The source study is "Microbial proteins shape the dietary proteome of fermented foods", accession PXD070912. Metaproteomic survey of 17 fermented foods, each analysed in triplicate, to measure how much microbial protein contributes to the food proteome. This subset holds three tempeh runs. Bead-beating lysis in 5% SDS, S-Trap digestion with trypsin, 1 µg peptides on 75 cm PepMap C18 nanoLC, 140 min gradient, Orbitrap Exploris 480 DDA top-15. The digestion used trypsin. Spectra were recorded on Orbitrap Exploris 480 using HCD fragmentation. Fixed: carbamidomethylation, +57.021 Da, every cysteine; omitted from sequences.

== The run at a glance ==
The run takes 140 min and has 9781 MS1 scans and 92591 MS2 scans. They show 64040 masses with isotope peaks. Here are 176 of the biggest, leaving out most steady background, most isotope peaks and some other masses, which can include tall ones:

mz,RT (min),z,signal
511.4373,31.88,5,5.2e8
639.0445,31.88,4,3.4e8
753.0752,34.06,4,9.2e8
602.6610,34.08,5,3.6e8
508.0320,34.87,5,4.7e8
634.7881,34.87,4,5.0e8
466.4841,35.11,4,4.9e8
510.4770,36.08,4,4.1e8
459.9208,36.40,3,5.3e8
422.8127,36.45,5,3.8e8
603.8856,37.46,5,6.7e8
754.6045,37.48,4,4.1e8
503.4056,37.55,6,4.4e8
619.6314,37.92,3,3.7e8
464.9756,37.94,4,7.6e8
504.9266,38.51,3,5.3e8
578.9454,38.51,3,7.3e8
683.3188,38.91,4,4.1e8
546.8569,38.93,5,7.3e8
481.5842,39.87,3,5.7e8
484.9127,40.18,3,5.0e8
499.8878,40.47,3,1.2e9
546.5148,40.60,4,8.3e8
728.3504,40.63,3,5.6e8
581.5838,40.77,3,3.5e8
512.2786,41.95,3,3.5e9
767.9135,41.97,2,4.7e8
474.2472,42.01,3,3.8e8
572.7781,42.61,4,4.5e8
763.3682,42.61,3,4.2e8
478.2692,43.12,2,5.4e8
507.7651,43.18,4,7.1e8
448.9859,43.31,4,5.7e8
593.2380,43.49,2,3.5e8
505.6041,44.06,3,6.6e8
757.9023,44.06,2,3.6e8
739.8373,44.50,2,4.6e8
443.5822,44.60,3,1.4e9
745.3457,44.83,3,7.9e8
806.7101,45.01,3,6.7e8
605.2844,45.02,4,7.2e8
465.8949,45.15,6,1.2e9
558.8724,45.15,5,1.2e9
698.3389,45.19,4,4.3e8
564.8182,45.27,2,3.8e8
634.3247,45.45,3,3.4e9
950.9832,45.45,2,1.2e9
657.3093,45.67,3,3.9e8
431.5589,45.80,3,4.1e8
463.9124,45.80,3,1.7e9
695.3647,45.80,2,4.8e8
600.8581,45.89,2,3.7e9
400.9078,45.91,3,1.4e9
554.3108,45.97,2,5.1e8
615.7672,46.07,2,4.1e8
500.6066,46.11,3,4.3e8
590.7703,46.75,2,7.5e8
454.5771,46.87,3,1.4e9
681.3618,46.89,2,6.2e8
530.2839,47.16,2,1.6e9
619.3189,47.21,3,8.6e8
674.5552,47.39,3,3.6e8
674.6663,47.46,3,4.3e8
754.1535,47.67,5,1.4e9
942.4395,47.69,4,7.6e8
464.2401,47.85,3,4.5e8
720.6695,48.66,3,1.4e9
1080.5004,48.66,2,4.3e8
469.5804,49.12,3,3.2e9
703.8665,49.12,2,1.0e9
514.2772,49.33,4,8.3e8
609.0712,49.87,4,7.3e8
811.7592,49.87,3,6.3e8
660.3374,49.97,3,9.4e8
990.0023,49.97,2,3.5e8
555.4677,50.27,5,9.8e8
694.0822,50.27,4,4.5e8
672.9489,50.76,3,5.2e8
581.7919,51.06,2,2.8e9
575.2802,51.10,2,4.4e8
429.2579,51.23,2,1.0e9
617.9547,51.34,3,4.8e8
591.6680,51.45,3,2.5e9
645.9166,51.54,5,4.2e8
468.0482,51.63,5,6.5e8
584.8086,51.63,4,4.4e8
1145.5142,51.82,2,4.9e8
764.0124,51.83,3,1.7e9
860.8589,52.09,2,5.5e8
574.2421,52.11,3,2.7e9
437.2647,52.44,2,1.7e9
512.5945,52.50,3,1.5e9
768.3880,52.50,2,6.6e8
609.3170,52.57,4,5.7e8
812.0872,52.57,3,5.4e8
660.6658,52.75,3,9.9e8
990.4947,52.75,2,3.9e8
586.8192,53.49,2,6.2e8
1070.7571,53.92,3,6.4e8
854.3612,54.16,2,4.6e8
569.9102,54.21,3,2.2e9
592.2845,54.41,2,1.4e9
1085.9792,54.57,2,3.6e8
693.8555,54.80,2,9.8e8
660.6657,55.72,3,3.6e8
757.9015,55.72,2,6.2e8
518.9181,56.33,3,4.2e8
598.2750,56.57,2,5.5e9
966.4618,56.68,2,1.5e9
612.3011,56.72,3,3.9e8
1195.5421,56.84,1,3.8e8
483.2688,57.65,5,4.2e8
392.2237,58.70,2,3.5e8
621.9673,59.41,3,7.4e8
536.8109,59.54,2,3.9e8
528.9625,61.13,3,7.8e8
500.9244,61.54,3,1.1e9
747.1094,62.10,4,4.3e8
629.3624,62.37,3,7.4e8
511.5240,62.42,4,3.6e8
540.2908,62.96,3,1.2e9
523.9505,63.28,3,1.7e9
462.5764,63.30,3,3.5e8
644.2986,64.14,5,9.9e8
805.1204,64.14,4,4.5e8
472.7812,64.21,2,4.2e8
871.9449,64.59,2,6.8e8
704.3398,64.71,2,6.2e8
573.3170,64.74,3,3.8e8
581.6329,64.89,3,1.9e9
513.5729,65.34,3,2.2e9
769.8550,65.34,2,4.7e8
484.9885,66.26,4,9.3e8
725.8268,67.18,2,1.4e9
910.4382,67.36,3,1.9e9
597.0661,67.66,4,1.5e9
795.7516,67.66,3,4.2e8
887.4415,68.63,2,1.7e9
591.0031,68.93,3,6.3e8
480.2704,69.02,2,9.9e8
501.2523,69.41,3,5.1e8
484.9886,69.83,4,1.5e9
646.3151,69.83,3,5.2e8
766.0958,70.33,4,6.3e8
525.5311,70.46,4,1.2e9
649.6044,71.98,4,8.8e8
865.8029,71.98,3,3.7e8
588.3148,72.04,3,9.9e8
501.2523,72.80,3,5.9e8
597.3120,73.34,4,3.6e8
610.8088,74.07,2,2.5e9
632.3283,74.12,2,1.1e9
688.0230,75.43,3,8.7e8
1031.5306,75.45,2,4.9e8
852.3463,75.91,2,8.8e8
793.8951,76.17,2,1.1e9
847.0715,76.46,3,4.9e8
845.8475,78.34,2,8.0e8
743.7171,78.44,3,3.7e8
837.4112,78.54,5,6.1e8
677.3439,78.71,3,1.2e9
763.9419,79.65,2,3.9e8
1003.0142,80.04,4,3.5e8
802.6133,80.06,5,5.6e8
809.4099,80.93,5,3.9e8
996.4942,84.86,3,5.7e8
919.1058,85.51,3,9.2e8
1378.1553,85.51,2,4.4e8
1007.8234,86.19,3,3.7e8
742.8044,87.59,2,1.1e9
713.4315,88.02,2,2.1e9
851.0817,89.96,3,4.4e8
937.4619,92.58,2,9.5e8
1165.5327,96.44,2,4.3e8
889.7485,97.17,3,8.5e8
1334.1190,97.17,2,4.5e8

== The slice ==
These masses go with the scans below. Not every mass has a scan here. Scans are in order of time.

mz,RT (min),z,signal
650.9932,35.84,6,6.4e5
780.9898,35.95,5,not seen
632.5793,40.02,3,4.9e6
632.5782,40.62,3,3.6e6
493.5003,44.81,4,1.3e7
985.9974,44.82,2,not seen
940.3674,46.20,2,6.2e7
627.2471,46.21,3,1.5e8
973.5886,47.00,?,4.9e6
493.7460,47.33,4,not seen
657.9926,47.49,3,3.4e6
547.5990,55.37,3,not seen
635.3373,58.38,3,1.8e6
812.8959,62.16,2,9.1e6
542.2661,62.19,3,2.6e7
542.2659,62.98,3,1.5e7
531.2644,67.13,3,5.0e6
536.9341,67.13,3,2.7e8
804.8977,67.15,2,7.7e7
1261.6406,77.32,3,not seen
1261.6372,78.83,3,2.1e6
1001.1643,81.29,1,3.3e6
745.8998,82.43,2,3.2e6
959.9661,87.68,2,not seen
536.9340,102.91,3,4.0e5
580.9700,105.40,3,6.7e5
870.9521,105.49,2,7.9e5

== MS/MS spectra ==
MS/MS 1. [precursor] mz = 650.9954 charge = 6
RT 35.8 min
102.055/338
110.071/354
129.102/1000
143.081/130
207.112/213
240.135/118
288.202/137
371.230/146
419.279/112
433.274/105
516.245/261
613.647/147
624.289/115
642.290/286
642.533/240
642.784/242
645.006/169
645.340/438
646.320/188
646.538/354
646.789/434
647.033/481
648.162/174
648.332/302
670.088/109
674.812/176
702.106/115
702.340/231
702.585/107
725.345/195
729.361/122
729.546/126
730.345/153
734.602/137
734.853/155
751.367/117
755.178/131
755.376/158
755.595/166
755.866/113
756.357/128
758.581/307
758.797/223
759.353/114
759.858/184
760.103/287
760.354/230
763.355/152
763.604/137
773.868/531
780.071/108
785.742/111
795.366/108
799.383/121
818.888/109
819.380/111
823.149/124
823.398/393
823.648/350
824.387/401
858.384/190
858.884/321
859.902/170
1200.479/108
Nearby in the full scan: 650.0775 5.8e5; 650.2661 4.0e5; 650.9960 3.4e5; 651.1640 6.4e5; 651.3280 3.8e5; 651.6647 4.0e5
What each peak is: 129.102 [y1-H2O]; 773.868 [y14^2]; 824.387 [y7]; 110.071 [Imm-H]; 102.055 [Imm-E]; 648.332 [prec-NH3^6 isotope]; 516.245 [y14^3]; 207.112 [y3^2]; 725.345 [y13^2]; 674.812 [y12^2]; 648.162 [prec-NH3^6]; 859.902 [y16^2]; 371.230 [b3]; 624.289 [y11^2]; 785.742 [b23^3]; 433.274 [b8^2]
Peptide: IKEKLPGVGGGNNNKEHAHTTTAPTTATNHPADQHEK
Reliability: probable
Not ruled out: none found

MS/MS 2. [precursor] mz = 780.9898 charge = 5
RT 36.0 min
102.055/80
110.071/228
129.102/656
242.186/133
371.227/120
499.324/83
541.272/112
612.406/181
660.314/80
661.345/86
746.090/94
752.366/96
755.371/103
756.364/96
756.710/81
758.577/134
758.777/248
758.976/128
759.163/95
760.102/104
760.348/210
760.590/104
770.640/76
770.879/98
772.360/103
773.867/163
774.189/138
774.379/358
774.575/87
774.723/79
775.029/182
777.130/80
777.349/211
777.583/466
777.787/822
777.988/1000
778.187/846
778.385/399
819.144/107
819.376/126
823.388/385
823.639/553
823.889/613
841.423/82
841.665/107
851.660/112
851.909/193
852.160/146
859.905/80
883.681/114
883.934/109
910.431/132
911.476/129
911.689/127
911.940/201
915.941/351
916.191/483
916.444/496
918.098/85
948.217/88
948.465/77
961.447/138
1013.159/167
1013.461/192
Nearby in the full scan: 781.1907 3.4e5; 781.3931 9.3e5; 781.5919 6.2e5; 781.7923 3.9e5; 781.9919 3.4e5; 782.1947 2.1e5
The same neutral mass as scan 1, at another charge and at about the same time. The peaks in common include that scan's b3, y14^2 and y16^2.
What each peak is: 777.988 [prec-NH3^5 2nd isotope]; 778.187 [prec-NH3^5 3rd isotope]; 777.787 [prec-NH3^5 isotope]; 129.102 [y1-H2O]; 777.583 [prec-NH3^5]; 110.071 [Imm-H]; 612.406 [b5]; 773.867 [y14^2]; 961.447 [y8]; 242.186 [b2]; 910.431 [y17^2]; 371.227 [b3]; 541.272 [y4]; 499.324 [b4]; 859.905 [y16^2]; 102.055 [Imm-E]
Peptide: IKEKLPGVGGGNNNKEHAHTTTAPTTATNHPADQHEK
Reliability: probable
Not ruled out: none found

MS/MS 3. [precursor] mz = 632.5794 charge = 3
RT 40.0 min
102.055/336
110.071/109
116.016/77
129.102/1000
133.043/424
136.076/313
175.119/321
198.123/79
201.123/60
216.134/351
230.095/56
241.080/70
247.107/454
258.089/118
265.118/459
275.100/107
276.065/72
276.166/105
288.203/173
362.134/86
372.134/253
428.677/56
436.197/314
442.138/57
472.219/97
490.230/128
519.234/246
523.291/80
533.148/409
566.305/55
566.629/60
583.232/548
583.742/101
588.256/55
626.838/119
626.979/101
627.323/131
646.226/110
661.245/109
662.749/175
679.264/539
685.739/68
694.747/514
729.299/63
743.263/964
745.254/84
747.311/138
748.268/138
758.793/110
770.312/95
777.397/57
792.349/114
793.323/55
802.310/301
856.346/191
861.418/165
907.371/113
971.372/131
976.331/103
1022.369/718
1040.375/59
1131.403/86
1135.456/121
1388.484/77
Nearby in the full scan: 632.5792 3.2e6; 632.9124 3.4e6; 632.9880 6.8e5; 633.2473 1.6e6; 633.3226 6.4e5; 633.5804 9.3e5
What each peak is: 743.263 [y5]; 1022.369 [b8-H2O]; 583.232 [y4]; 679.264 [y5-CH4SO]; 694.747 [y10^2]; 265.118 [a2]; 133.043 [Imm-C(cam)]; 533.148 [internal-PCCD]; 216.134 [internal-SK]; 102.055 [a1]; 175.119 [y1]; 436.197 [y3]; 136.076 [Imm-Y]; 802.310 [y12^2]; 372.134 [y5^2]; 519.234 [y4-CH4SO]; 856.346 [y6]; 662.749 [y10-CH4SO^2]; 747.311 [b6-H2O]; 971.372 [y7]; 490.230 [b4-H2O]; 1135.456 [b9-H2O]; 258.089 [internal-PC]; 792.349 [y6-CH4SO]; 907.371 [y7-CH4SO]; 758.793 [y11^2]; 646.226 [y9^2]; 275.100 [b2-H2O]; 276.166 [y2]; 770.312 [y12-CH4SO^2]; 1131.403 [y8]; 362.134 [b3-H2O]; 198.123 [internal-SK-H2O]; 1388.484 [y10]; 276.065 [internal-CD]; 685.739 [y10-H2O^2]; 1040.375 [b8]; 230.095 [internal-PC-CO]; 428.677 [y6^2]
Peptide: EYSKPCCDLCM[Oxidation]CTR
Reliability: secure
Not ruled out: none found

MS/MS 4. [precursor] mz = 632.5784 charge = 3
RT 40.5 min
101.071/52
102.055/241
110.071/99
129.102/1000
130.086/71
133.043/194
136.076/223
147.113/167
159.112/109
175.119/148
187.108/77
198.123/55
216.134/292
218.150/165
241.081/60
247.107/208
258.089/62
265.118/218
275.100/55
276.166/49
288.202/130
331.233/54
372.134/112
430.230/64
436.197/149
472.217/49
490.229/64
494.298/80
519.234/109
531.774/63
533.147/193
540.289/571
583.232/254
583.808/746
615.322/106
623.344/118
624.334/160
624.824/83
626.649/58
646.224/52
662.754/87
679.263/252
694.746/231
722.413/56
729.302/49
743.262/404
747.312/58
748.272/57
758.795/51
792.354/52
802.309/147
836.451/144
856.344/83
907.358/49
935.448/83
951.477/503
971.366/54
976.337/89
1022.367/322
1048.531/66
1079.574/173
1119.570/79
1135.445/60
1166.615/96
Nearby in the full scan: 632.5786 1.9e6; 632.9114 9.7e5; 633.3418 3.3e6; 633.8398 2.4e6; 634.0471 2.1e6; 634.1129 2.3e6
The same precursor as scan 3. Shared peaks include that scan's y5, y5^2, y6, y7, y9^2, y10^2, y11^2 and y12^2.
What each peak is: 743.262 [y5]; 1022.367 [b8-H2O]; 583.232 [y4]; 679.263 [y5-CH4SO]; 102.055 [a1]; 694.746 [y10^2]; 136.076 [Imm-Y]; 265.118 [a2]; 133.043 [Imm-C(cam)]; 533.147 [internal-PCCD]; 436.197 [y3]; 175.119 [y1]; 802.309 [y12^2]; 372.134 [y5^2]; 519.234 [y4-CH4SO]; 856.344 [y6]; 490.229 [b4-H2O]; 1135.445 [b9-H2O]; 747.312 [b6-H2O]; 275.100 [b2-H2O]; 971.366 [y7]; 646.224 [y9^2]; 758.795 [y11^2]; 276.166 [y2]
Peptide: EYSKPCCDLCM[Oxidation]CTR
Reliability: secure
Not ruled out: none found

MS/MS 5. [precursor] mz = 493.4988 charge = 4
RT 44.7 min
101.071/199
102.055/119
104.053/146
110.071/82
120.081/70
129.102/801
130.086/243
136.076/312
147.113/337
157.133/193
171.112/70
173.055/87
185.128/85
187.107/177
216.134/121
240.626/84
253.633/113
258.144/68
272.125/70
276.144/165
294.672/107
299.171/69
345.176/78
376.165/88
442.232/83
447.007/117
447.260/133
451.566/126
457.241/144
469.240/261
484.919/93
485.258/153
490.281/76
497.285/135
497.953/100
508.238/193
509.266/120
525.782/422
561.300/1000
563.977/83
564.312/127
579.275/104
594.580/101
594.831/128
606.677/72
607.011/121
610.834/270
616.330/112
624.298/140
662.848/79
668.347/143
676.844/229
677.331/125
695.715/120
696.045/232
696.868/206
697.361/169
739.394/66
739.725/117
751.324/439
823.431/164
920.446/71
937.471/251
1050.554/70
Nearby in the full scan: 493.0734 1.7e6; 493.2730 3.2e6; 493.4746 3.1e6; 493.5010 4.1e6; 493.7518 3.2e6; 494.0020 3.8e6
What each peak is: 561.300 [y10^2]; 129.102 [y1-H2O]; 751.324 [b7]; 525.782 [y9^2]; 147.113 [y1]; 136.076 [Imm-Y]; 610.834 [y11^2]; 469.240 [y8^2]; 937.471 [y8]; 130.086 [y1-NH3]; 101.071 [Imm-Q]; 157.133 [internal-AL-CO]; 508.238 [b4]; 823.431 [y7]; 668.347 [y12^2]; 624.298 [y5]; 216.134 [b2]; 509.266 [y4]; 102.055 [Imm-E]; 579.275 [b5]; 376.165 [b7^2]; 173.055 [internal-GD]; 185.128 [internal-AL]; 345.176 [b3]; 920.446 [y8-NH3]; 272.125 [internal-GDV]; 1050.554 [y9]; 171.112 [internal-VA]; 299.171 [internal-ALN]; 258.144 [y2-NH3]
Peptide: SKEYAGDVALNAKDYAQK
Reliability: secure
Not ruled out: none found

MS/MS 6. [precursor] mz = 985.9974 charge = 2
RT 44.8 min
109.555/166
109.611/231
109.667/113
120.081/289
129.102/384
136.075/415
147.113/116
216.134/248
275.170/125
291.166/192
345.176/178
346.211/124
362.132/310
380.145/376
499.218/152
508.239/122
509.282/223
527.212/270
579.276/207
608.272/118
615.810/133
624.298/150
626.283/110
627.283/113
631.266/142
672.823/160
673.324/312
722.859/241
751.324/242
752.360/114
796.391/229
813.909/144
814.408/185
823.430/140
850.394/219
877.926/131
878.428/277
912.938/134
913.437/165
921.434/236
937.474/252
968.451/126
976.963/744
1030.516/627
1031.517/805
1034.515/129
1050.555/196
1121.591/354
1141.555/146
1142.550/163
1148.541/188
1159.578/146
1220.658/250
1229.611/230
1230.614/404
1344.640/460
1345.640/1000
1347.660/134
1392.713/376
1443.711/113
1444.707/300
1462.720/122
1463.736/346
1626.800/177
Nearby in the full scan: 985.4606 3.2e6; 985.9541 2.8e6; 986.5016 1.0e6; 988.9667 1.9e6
The same neutral mass as scan 5, at another charge and at about the same time. Recurring here: scan 5's b4, b5, b7, y1, y5, y7, y8 and y9.
What each peak is: 136.075 [Imm-Y]; 129.102 [y1-H2O]; 1392.713 [y13]; 1121.591 [y10]; 1463.736 [y14]; 1444.707 [b14-H2O]; 878.428 [y16^2]; 937.474 [y8]; 1220.658 [y11]; 216.134 [b2]; 751.324 [b7]; 722.859 [b14-H2O^2]; 921.434 [b9]; 850.394 [b8]; 579.276 [b5]; 1050.555 [y9]; 814.408 [y15^2 isotope]; 345.176 [b3]; 1626.800 [y15]; 913.437 [b17^2 isotope]; 624.298 [y5]; 813.909 [y15^2]; 823.430 [y7]; 912.938 [b17^2]; 1034.515 [b10]; 275.170 [y2]; 346.211 [y3]; 1462.720 [b14]; 508.239 [b4]; 147.113 [y1]
Peptide: SKEYAGDVALNAKDYAQK
Reliability: secure
Not ruled out: none found
Looks chimeric with: ESYFVDAQPQQKEEGSK [z=2] - 291.166 [y3]; 380.145 [b3]; 527.212 [b4]; 626.283 [b5]; 1030.516 [y9]; 1229.611 [y11]; 1344.640 [y12]; 1443.711 [y13]

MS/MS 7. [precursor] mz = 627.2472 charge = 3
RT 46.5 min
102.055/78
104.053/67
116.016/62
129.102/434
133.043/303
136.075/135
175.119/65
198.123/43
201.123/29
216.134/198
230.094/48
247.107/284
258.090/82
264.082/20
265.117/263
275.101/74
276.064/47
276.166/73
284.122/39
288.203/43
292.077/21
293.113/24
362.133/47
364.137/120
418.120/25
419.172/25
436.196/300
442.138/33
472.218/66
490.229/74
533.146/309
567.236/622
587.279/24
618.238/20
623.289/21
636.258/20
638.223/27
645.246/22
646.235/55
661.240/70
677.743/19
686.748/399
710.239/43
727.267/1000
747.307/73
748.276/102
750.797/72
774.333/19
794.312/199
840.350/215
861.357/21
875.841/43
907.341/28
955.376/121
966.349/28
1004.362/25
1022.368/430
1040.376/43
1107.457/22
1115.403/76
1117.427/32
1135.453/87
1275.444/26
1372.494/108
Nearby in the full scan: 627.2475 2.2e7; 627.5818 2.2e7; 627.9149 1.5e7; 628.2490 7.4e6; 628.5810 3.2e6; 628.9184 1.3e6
Compared with scan 4, the neutral mass is about 15.99 Da lighter. Recurring here: that scan's y1, y2 and y3. Shifted by that mass, divided by the ion's charge: that scan's y4 to 567.236, y5 to 727.267, y5^2 to 364.137, y6 to 840.350, y7 to 955.376.
What each peak is: 727.267 [y5]; 567.236 [y4]; 1022.368 [b8-H2O]; 686.748 [y10^2]; 533.146 [internal-PCCD]; 133.043 [Imm-C(cam)]; 436.196 [y3]; 265.117 [a2]; 840.350 [y6]; 794.312 [y12^2]; 216.134 [internal-SK]; 136.075 [Imm-Y]; 955.376 [y7]; 364.137 [y5^2]; 1372.494 [y10]; 1135.453 [b9-H2O]; 258.090 [internal-PC]; 102.055 [a1]; 1115.403 [y8]; 490.229 [b4-H2O]; 275.101 [b2-H2O]; 276.166 [y2]; 747.307 [b6-H2O]; 750.797 [y11^2]; 104.053 [Imm-M]; 175.119 [y1]; 646.235 [internal-PCCDL]; 230.094 [internal-PC-CO]; 276.064 [internal-CD]; 362.133 [b3-H2O]; 198.123 [internal-SK-H2O]; 875.841 [y13^2]; 710.239 [y5-NH3]; 1040.376 [b8]; 284.122 [y4^2]; 907.341 [b7-H2O]; 638.223 [y9^2]; 1275.444 [y9]; 419.172 [y3-NH3]; 418.120 [internal-PCC]; 293.113 [b2]; 587.279 [b5-H2O]; 292.077 [internal-CM]; 264.082 [internal-CM-CO]; 677.743 [y10-H2O^2]
Peptide: EYSKPCCDLCMCTR
Reliability: secure
Not ruled out: none found

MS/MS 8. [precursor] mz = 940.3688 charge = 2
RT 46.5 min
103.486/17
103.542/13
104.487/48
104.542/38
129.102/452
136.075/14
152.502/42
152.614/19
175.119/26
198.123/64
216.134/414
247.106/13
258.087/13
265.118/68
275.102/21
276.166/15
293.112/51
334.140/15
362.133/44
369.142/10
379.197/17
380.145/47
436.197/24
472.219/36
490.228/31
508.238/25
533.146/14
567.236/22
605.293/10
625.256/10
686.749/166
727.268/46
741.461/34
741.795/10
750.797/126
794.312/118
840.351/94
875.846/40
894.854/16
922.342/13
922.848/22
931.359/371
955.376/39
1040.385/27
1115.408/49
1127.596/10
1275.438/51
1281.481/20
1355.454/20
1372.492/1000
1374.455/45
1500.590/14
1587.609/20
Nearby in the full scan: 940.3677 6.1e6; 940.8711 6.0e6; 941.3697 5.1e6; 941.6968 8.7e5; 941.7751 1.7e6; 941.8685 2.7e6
The same neutral mass as scan 7, at another charge and at about the same time. Shared peaks include scan 7's y7, y8, y9, y10, y10^2, y11^2, y12^2 and y13^2.
What each peak is: 1372.492 [y10]; 216.134 [internal-SK]; 931.359 [prec-H2O^2]; 686.749 [y10^2]; 750.797 [y11^2]; 794.312 [y12^2]; 840.351 [y6]; 265.118 [a2]; 198.123 [internal-SK-H2O]; 1275.438 [y9]; 293.112 [b2]; 1115.408 [y8]; 380.145 [b3]; 727.268 [y5]; 362.133 [b3-H2O]; 875.846 [y13^2]; 955.376 [y7]; 490.228 [b4-H2O]; 1040.385 [b8]; 175.119 [y1]; 508.238 [b4]; 436.197 [y3]; 567.236 [y4]; 275.102 [b2-H2O]; 1587.609 [y12]; 1355.454 [y10-NH3]; 379.197 [internal-YSK]; 276.166 [y2]; 533.146 [internal-PCCD]; 1500.590 [y11]; 136.075 [Imm-Y]; 741.795 [y11-H2O^2]; 605.293 [b5]
Peptide: EYSKPCCDLCMCTR
Reliability: secure
Not ruled out: none found

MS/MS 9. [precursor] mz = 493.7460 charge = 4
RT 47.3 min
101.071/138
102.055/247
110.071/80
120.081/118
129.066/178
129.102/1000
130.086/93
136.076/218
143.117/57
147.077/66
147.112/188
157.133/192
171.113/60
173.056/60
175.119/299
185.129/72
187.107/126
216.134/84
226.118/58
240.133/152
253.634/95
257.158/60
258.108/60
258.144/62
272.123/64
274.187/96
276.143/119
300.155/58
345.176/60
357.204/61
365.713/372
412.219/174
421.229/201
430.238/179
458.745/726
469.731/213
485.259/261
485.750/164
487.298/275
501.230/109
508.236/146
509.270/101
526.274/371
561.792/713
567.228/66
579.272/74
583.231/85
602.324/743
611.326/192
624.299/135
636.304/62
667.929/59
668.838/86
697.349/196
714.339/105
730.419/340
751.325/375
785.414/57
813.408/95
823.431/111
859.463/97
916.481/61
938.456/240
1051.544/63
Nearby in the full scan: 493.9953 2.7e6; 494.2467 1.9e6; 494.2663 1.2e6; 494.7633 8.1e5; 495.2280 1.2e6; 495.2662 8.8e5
Against scan 6, this peptide measures about 0.97 Da heavier. The peaks in common include that scan's b2, b3, b4, b5, b7, y1, y5 and y7. Shifted by that mass: that scan's y8 to 938.456, y9 to 1051.544.
What each peak is: 129.102 [y1-H2O]; 602.324 [y11-H2O^2]; 561.792 [y10^2]; 751.325 [b7]; 526.274 [y9^2]; 102.055 [Imm-E]; 938.456 [y8]; 136.076 [Imm-Y]; 469.731 [y8^2]; 697.349 [y13^2]; 611.326 [y11^2]; 157.133 [internal-AL-CO]; 147.112 [y1]; 129.066 [internal-AG]; 412.219 [y7^2]; 508.236 [b4]; 101.071 [Imm-Q]; 624.299 [y5]; 823.431 [y7]; 509.270 [y4]; 130.086 [y1-NH3]; 668.838 [y12^2]; 216.134 [b2]; 579.272 [b5]; 185.129 [internal-AL]; 272.123 [internal-GDV]; 1051.544 [y9]; 636.304 [b6]; 258.144 [y2-NH3]; 345.176 [b3]; 171.113 [internal-VA]; 173.056 [internal-GD]; 257.158 [y2-H2O]; 300.155 [internal-ALN[Deamidated]]; 143.117 [internal-VA-CO]
Peptide: SKEYAGDVALN[Deamidated]AKDYAQK
Reliability: secure
Not ruled out: none found

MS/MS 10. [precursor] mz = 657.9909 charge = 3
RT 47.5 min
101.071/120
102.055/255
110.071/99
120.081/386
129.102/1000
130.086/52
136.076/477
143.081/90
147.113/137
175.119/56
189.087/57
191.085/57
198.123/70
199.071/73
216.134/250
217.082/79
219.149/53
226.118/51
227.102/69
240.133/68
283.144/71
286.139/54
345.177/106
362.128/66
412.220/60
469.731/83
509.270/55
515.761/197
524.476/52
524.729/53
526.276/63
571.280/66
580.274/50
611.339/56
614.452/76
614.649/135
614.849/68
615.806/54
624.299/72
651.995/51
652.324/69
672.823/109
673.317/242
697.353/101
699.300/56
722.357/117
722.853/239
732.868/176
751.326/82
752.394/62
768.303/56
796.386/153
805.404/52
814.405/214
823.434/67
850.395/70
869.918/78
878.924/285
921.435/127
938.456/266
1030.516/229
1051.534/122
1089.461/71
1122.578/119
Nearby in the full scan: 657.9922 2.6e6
The same neutral mass as scan 9, in a different charge state and at about the same time. Recurring here: scan 9's y5, y7, y7^2, y8, y8^2, y9, y9^2 and y13^2.
What each peak is: 129.102 [y1-H2O]; 136.076 [Imm-Y]; 878.924 [y16^2]; 938.456 [y8]; 102.055 [Imm-E]; 216.134 [b2]; 814.405 [y15^2]; 732.868 [y14^2]; 147.113 [y1]; 921.435 [b9]; 1051.534 [y9]; 101.071 [Imm-Q]; 1122.578 [y10]; 345.177 [b3]; 697.353 [y13^2]; 469.731 [y8^2]; 751.326 [b7]; 869.918 [y16-H2O^2]; 624.299 [y5]; 850.395 [b8]; 198.123 [b2-H2O]; 652.324 [prec-NH3^3]; 823.434 [y7]; 526.276 [y9^2]; 752.394 [y6]; 412.220 [y7^2]; 509.270 [y4]; 286.139 [internal-DVA]; 130.086 [y1-NH3]; 805.404 [y15-H2O^2]; 651.995 [prec-H2O^3]
Peptide: SKEYAGDVALN[Deamidated]AKDYAQK
Reliability: secure
Not ruled out: none found

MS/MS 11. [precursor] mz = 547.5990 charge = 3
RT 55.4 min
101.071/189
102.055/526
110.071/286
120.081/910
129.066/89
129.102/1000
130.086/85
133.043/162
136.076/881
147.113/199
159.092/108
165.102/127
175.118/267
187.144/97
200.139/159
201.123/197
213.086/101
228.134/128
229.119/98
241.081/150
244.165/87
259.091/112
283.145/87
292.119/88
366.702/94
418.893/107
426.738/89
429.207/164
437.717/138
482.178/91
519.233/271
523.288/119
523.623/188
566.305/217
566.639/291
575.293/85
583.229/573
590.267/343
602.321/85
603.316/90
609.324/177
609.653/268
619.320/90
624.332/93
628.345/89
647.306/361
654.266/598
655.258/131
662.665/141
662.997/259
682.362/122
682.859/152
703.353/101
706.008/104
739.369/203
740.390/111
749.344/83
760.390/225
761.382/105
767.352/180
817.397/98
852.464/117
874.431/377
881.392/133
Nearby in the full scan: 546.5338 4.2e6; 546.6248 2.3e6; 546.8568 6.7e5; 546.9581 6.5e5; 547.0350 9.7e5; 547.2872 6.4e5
What each peak is: 654.266 [y5]; 583.229 [y4]; 102.055 [Imm-E]; 874.431 [b7]; 647.306 [b5]; 590.267 [y5-CH4SO]; 519.233 [y4-CH4SO]; 175.118 [y1]; 760.390 [b6]; 767.352 [y6]; 429.207 [b7-NH3^2]; 133.043 [Imm-C(cam)]; 682.859 [y11^2]; 437.717 [b7^2]; 881.392 [y7]; 703.353 [y6-CH4SO]; 213.086 [b2-CH4SO]; 817.397 [y7-CH4SO]; 482.178 [y3]; 292.119 [y4^2]; 749.344 [y6-H2O]
Peptide: M[Oxidation]EKELINLATM[Oxidation]CR
Reliability: secure
Not ruled out: none found

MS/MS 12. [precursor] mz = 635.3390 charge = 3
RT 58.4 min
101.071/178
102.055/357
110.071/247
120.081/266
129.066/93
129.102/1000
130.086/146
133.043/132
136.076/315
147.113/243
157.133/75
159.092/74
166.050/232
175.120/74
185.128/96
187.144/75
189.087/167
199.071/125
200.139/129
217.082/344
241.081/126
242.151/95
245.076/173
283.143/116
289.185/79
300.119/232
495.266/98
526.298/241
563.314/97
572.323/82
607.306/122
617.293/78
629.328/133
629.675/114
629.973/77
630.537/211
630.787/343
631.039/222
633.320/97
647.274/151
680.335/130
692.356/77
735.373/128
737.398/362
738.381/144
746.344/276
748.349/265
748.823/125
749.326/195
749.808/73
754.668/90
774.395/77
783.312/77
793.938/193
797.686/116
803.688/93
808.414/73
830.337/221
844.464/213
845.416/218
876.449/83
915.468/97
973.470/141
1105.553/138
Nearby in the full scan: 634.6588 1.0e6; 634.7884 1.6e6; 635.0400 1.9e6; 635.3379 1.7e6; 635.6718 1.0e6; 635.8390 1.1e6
What each peak is: 129.102 [y1-H2O]; 737.398 [y15^2]; 102.055 [Imm-E]; 217.082 [b2]; 748.349 [y8]; 147.113 [y1]; 300.119 [b3-H2O]; 844.464 [y17^2]; 793.938 [y16^2]; 189.087 [a2]; 130.086 [y1-NH3]; 629.328 [prec-H2O^3]; 200.139 [y2-H2O]; 199.071 [b2-H2O]; 495.266 [y10^2]; 633.320 [y7]; 915.468 [b9]; 563.314 [y17^3]; 876.449 [y9]; 289.185 [y3]; 808.414 [b16^2]
Peptide: DTTLGKLGELKDSAADAAK
Reliability: secure
Not ruled out: none found

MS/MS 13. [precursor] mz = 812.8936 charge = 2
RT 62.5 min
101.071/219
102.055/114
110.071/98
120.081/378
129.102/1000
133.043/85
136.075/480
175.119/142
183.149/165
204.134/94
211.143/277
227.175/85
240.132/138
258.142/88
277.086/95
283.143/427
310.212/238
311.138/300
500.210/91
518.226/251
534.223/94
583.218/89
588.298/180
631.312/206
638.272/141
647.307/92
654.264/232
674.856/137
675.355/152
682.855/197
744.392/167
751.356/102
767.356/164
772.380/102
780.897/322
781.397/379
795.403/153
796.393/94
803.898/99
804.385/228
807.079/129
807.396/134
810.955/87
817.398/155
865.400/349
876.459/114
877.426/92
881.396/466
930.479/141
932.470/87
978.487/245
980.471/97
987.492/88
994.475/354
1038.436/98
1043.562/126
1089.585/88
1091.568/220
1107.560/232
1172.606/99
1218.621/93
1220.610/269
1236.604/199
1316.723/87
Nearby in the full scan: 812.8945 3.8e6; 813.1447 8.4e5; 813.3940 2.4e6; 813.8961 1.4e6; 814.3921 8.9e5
Against scan 11, this peptide measures about 16.00 Da lighter. Recurring here: that scan's y1, y5, y6, y7 and y11^2. Moved by the same mass: that scan's b5 to 631.312, b6 to 744.392.
What each peak is: 881.396 [y7]; 781.397 [prec-CH4SO^2 isotope]; 994.475 [y8]; 780.897 [prec-CH4SO^2]; 518.226 [b4]; 654.264 [y5]; 1107.560 [y9]; 804.385 [prec-NH3^2]; 631.312 [b5]; 1236.604 [y10]; 682.855 [y11^2]; 744.392 [b6]; 767.356 [y6]; 817.398 [y7-CH4SO]; 175.119 [y1]; 930.479 [y8-CH4SO]; 1043.562 [y9-CH4SO]; 102.055 [Imm-E]; 1172.606 [y10-CH4SO]; 803.898 [prec-H2O^2]; 500.210 [b4-H2O]; 133.043 [Imm-C(cam)]
Peptide: MEKELINLATM[Oxidation]CR
Reliability: probable
Not ruled out: M[Oxidation]EKELINLATMCR [outside chance]

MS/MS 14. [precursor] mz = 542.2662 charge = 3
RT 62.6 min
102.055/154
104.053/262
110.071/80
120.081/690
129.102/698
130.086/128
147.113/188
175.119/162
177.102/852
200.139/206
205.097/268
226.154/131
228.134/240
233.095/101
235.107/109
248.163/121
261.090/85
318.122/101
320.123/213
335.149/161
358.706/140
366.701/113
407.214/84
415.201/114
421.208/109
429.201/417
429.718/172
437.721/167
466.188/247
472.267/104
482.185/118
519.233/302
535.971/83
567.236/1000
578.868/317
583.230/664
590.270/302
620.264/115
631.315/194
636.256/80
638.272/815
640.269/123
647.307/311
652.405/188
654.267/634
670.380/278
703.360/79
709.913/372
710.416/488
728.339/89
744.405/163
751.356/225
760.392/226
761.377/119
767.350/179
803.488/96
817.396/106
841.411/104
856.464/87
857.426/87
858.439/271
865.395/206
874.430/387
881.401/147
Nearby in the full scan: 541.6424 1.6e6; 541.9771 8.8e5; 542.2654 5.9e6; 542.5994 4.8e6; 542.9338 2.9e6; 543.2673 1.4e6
Same neutral mass as scan 13, in a different charge state and at about the same time. Recurring here: scan 13's b5, b6, y1, y5, y6 and y7.
What each peak is: 583.230 [y4]; 654.267 [y5]; 590.270 [y5-CH4SO]; 519.233 [y4-CH4SO]; 858.439 [b7]; 104.053 [Imm-M]; 631.315 [b5]; 767.350 [y6]; 429.718 [b7^2]; 744.405 [b6]; 175.119 [y1]; 335.149 [y2]; 102.055 [Imm-E]; 881.401 [y7]; 482.185 [y3]; 421.208 [b7-NH3^2]; 817.396 [y7-CH4SO]; 841.411 [b7-NH3]; 233.095 [a2]; 318.122 [y2-NH3]; 261.090 [b2]; 636.256 [y5-H2O]; 703.360 [y6-CH4SO]
Peptide: MEKELINLATM[Oxidation]CR
Reliability: favoured
Not ruled out: M[Oxidation]EKELINLATMCR [outside chance]

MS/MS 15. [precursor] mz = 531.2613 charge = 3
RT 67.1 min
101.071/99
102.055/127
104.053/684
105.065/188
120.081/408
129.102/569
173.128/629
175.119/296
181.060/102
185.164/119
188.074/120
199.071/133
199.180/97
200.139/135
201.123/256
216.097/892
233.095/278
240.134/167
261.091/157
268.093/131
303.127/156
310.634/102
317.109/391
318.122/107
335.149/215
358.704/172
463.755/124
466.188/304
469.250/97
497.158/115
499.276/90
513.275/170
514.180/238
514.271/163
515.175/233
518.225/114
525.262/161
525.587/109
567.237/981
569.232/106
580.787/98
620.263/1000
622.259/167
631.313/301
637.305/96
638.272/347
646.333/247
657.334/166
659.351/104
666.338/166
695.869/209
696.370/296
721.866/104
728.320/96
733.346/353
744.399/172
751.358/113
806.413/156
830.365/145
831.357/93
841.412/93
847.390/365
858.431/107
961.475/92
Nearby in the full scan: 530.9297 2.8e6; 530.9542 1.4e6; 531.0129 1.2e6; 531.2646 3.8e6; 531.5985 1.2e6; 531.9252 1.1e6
Against scan 13, this peptide measures about 33.01 Da lighter. The peaks in common include scan 13's b4, b5, b6 and y1. Moved by the same mass, divided by the ion's charge: scan 13's y8 to 961.475, y11^2 to 666.338.
What each peak is: 620.263 [y5-H2O]; 567.237 [y4]; 104.053 [Imm-M]; 733.346 [y6-H2O]; 638.272 [y5]; 466.188 [y3]; 631.313 [b5]; 175.119 [y1]; 233.095 [a2]; 335.149 [y2]; 744.399 [b6]; 513.275 [b9^2]; 657.334 [y11-H2O^2]; 666.338 [y11^2]; 525.262 [prec-H2O^3]; 261.091 [b2]; 830.365 [y7-H2O]; 102.055 [Imm-E]; 518.225 [b4]; 751.358 [y6]; 525.587 [prec-NH3^3]; 318.122 [y2-NH3]; 721.866 [y12-H2O^2]; 310.634 [y5-H2O^2]; 841.412 [b7]; 831.357 [y7-NH3]; 961.475 [y8]
Peptide: MEKELIN[Ammonia-loss]LATMCR
Reliability: favoured
Not ruled out: none found

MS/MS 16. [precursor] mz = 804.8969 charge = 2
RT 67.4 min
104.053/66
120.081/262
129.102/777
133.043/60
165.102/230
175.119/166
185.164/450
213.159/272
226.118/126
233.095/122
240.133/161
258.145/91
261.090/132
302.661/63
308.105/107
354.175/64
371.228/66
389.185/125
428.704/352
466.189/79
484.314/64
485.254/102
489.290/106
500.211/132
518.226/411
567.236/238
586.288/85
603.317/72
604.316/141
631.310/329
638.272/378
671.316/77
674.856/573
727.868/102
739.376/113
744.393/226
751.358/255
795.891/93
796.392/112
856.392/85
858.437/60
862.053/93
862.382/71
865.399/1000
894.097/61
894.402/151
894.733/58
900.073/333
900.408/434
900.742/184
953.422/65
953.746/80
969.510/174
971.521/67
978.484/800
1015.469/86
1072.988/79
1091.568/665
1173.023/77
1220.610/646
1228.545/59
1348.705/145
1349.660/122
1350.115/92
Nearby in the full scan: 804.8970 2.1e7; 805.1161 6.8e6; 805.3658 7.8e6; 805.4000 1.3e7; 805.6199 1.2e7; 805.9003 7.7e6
Against scan 13, this peptide measures about 15.99 Da lighter. Shared peaks include that scan's b4, b5, b6 and y1. Moved by the same mass: scan 13's y5 to 638.272, y6 to 751.358, y7 to 865.399, y8 to 978.484, y9 to 1091.568.
What each peak is: 865.399 [y7]; 978.484 [y8]; 1091.568 [y9]; 1220.610 [y10]; 674.856 [y11^2]; 518.226 [b4]; 638.272 [y5]; 631.310 [b5]; 751.358 [y6]; 567.236 [y4]; 744.393 [b6]; 175.119 [y1]; 240.133 [internal-EK-H2O]; 1348.705 [y11]; 261.090 [b2]; 500.211 [b4-H2O]; 389.185 [b3]; 233.095 [a2]; 739.376 [y12^2]; 796.392 [prec-H2O^2 isotope]; 795.891 [prec-H2O^2]; 258.145 [internal-EK]; 466.189 [y3]; 603.317 [a5]; 971.521 [b8]; 371.228 [internal-KEL]; 104.053 [Imm-M]; 484.314 [internal-KELI]; 858.437 [b7]; 133.043 [Imm-C(cam)]
Peptide: MEKELINLATMCR
Reliability: secure
Not ruled out: none found

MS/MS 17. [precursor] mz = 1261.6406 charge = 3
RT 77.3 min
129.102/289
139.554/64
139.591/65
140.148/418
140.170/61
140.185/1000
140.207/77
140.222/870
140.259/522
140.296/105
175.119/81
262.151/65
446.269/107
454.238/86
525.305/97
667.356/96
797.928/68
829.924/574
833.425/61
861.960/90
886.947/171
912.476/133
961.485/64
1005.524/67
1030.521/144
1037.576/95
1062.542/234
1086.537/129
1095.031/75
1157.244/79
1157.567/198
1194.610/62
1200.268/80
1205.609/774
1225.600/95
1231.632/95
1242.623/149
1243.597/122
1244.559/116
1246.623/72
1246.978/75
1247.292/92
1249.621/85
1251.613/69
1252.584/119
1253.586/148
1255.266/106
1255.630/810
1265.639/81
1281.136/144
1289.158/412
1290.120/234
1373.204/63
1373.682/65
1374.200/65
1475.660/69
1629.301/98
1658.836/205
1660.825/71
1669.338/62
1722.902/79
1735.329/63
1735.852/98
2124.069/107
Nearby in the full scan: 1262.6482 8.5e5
What each peak is: 1255.630 [prec-NH3^3]; 886.947 [y13^2]; 1086.537 [y17-NH3^2]; 1629.301 [b28^2]; 1735.852 [b30^2]; 525.305 [y4]; 175.119 [y1]; 1095.031 [y17^2]; 1005.524 [b19^2]
Peptide: SGESELEIPIAIRPTSETVM[Oxidation]YPYYSKWIRGHR picked at isotope +1
Reliability: outside chance
Not ruled out: SGESELEIPIAIRPTSETVMYPYYSKW[Oxidation]IRGHR picked at isotope +1 [outside chance]

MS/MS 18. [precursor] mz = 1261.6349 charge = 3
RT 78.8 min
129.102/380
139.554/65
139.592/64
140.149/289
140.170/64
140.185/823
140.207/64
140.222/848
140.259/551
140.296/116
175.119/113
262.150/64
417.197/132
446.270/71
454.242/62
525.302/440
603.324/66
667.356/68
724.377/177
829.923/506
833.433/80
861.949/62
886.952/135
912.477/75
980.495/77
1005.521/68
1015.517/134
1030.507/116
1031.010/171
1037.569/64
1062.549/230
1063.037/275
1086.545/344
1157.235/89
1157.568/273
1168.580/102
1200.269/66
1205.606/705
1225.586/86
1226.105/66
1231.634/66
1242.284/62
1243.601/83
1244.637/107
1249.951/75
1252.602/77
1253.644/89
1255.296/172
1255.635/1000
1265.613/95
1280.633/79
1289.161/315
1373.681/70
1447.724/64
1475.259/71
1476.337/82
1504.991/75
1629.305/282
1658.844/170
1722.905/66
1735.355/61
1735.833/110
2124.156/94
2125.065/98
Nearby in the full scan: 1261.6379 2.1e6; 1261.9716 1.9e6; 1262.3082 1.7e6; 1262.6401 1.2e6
What each peak is: 1255.635 [prec-NH3^3]; 525.302 [y4]; 1629.305 [b28^2]; 1255.296 [prec-H2O^3]; 886.952 [y13^2]; 175.119 [y1]; 2125.065 [y17-CH4SO]; 1005.521 [b19^2]
Peptide: SGESELEIPIAIRPTSETVM[Oxidation]YPYYSKWIRGHR picked at isotope +1
Reliability: uncertain
Not ruled out: SGESELEIPIAIRPTSETVMYPYYSKW[Oxidation]IRGHR picked at isotope +1 [outside chance]

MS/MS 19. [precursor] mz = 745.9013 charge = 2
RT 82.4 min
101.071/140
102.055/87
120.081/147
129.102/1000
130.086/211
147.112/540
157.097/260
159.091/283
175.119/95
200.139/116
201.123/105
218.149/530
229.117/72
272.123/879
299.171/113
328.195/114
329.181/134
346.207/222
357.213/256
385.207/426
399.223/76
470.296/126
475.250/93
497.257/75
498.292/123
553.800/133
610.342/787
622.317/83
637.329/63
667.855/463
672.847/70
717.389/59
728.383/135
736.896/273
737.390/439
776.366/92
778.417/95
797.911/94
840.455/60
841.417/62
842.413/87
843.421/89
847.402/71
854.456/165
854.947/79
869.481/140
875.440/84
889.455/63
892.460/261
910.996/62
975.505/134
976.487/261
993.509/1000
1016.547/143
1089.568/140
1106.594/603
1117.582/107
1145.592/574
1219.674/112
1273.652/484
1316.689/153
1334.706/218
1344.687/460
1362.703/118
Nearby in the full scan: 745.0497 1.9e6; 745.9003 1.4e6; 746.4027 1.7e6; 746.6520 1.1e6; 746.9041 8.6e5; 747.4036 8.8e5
What each peak is: 129.102 [a2]; 993.509 [y8]; 272.123 [b3]; 610.342 [y10^2]; 1106.594 [y9]; 1145.592 [b10]; 147.112 [y1]; 218.149 [y2]; 1273.652 [b11]; 667.855 [y11^2]; 1344.687 [b12]; 737.390 [prec-NH3^2]; 385.207 [b4]; 736.896 [prec-H2O^2]; 892.460 [y7]; 976.487 [y8-NH3]; 157.097 [b2]; 357.213 [a4]; 346.207 [y3]; 1334.706 [y11]; 130.086 [y1-NH3]; 1316.689 [y11-H2O]; 120.081 [Imm-F]; 1016.547 [b9]; 869.481 [b8]; 101.071 [Imm-Q]; 1089.568 [y9-NH3]; 975.505 [y8-H2O]; 329.181 [y3-NH3]; 553.800 [y9^2]; 470.296 [a5]; 498.292 [b5]; 200.139 [y2-H2O]; 328.195 [y3-H2O]; 1219.674 [y10]; 201.123 [y2-NH3]; 778.417 [y6]; 475.250 [y4]; 102.055 [Imm-E]; 875.440 [y7-NH3]; 622.317 [y5]; 497.257 [y8^2]; 229.117 [internal-DL]; 672.847 [b12^2]; 637.329 [b11^2]; 717.389 [y12^2]
Peptide: GVDLLTNRFEQAK
Reliability: secure
Not ruled out: none found

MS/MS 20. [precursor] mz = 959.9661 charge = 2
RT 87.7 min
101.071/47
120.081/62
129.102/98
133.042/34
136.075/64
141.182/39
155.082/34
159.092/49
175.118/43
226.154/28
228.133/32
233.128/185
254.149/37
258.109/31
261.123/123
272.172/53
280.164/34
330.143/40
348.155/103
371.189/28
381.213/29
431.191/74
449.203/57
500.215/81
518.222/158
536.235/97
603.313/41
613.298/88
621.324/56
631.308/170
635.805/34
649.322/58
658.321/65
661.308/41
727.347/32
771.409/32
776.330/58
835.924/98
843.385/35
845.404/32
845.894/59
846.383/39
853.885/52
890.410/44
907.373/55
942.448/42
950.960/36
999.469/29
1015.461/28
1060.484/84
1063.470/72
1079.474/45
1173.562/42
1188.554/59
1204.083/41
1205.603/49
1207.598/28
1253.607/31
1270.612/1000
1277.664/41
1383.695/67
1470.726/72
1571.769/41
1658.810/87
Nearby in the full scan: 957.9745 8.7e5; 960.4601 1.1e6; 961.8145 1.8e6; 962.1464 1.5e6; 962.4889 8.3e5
What each peak is: 1270.612 [y10]; 233.128 [a2]; 631.308 [b6-H2O]; 518.222 [b5-H2O]; 261.123 [b2]; 348.155 [b3]; 129.102 [y1-H2O]; 536.235 [b5]; 613.298 [internal-PICEI]; 1658.810 [y14]; 1060.484 [y8]; 500.215 [internal-PICE]; 431.191 [b4-H2O]; 1470.726 [y12]; 1383.695 [y11]; 658.321 [y5]; 136.075 [Imm-Y]; 120.081 [Imm-F]; 649.322 [b6]; 449.203 [b4]; 621.324 [a6]; 1173.562 [y9]; 1571.769 [y13]; 330.143 [b3-H2O]; 950.960 [prec-H2O^2]; 133.042 [Imm-C(cam)]; 635.805 [y10^2]; 228.133 [internal-IN]; 771.409 [y6]; 727.347 [y12-NH3^2]; 381.213 [y3]
Peptide: PYSTSIPICEINYSFK
Reliability: secure
Not ruled out: none found

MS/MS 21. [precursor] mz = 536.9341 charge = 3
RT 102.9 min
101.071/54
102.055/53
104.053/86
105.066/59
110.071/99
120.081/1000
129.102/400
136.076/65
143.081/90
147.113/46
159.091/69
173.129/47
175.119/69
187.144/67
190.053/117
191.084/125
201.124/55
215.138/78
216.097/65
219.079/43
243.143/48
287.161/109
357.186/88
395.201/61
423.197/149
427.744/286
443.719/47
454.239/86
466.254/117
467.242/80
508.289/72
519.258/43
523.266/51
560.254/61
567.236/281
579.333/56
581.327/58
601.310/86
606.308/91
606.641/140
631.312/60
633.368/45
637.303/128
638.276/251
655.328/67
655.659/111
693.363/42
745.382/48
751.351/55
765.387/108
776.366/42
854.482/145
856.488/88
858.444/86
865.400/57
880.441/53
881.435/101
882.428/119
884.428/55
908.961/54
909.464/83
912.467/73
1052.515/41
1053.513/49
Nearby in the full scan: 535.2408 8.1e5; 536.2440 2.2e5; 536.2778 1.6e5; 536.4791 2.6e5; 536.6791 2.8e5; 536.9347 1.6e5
Same neutral mass as scan 16, in a different charge state, but 35 min later. The peaks in common include that scan's b5, b7, y1, y4, y5, y6 and y7.
What each peak is: 567.236 [y4]; 638.276 [y5]; 858.444 [b7]; 104.053 [Imm-M]; 175.119 [y1]; 631.312 [b5]; 865.400 [y7]; 751.351 [y6]; 102.055 [Imm-E]
Peptide: MEKELINLATMCR
Reliability: probable
Not ruled out: none found
Looks chimeric with: NKNPFLFGSNRFETLFKNQYGR [z=5] - 243.143 [b2]; 357.186 [b3]; 395.201 [y3]; 454.239 [b4]; 601.310 [b5]; 637.303 [y5]; 912.467 [y7]

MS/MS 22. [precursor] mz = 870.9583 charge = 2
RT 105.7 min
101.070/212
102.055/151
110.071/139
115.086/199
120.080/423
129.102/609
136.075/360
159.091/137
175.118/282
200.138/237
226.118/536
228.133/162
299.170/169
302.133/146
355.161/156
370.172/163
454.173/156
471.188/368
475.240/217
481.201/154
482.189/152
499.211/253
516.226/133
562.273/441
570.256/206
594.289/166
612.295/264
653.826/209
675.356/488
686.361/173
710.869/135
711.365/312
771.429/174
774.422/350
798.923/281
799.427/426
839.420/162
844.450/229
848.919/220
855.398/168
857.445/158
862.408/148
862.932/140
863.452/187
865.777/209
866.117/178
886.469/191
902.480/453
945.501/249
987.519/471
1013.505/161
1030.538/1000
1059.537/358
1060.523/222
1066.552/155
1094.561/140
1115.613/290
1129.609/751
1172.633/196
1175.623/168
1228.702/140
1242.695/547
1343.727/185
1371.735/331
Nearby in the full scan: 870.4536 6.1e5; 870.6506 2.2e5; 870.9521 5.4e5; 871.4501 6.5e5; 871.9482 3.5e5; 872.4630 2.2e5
What each peak is: 1030.538 [y9]; 1129.609 [y10]; 1242.695 [y11]; 226.118 [internal-PQ]; 675.356 [y6]; 902.480 [y8]; 562.273 [y5]; 799.427 [y14^2 isotope]; 774.422 [y7]; 1371.735 [y12]; 711.365 [b7]; 175.118 [y1]; 798.923 [y14^2]; 612.295 [b6]; 499.211 [b5]; 200.138 [internal-VQ-CO]; 475.240 [y4]; 101.070 [Imm-Q]; 594.289 [b6-H2O]; 370.172 [b4]; 228.133 [internal-VQ]; 839.420 [b8]; 1013.505 [y9-NH3]; 355.161 [internal-PQE]; 1066.552 [b10]; 481.201 [b5-H2O]; 482.189 [b5-NH3]; 102.055 [Imm-E]; 159.091 [Imm-W]
Peptide: SGPQELVQQVLSGGWR
Reliability: secure
Not ruled out: none found

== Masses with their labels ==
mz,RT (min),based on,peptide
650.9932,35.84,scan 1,IKEKLPGVGGGNNNKEHAHTTTAPTTATNHPADQHEK
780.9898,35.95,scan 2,IKEKLPGVGGGNNNKEHAHTTTAPTTATNHPADQHEK
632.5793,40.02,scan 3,EYSKPCCDLCM[Oxidation]CTR
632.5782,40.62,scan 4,EYSKPCCDLCM[Oxidation]CTR
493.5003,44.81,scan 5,SKEYAGDVALNAKDYAQK
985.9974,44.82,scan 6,SKEYAGDVALNAKDYAQK
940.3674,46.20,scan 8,EYSKPCCDLCMCTR
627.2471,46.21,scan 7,EYSKPCCDLCMCTR
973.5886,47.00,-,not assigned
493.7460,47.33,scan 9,SKEYAGDVALN[Deamidated]AKDYAQK
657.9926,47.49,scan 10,SKEYAGDVALN[Deamidated]AKDYAQK
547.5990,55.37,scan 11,M[Oxidation]EKELINLATM[Oxidation]CR
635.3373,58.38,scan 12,DTTLGKLGELKDSAADAAK
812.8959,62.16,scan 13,MEKELINLATM[Oxidation]CR (site uncertain)
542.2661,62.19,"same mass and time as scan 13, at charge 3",MEKELINLATM[Oxidation]CR (site uncertain)
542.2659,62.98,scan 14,MEKELINLATM[Oxidation]CR (site uncertain)
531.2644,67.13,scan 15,MEKELIN[Ammonia-loss]LATMCR (uncertain)
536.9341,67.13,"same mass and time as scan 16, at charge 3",MEKELINLATMCR
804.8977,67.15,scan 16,MEKELINLATMCR
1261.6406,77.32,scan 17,SGESELEIPIAIRPTSETVM[Oxidation]YPYYSKWIRGHR picked at isotope +1 (only a guess)
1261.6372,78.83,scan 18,SGESELEIPIAIRPTSETVM[Oxidation]YPYYSKWIRGHR picked at isotope +1 (only a guess)
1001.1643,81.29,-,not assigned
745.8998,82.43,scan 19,GVDLLTNRFEQAK
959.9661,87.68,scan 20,PYSTSIPICEINYSFK
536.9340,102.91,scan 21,MEKELINLATMCR
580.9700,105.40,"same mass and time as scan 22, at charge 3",SGPQELVQQVLSGGWR
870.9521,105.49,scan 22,SGPQELVQQVLSGGWR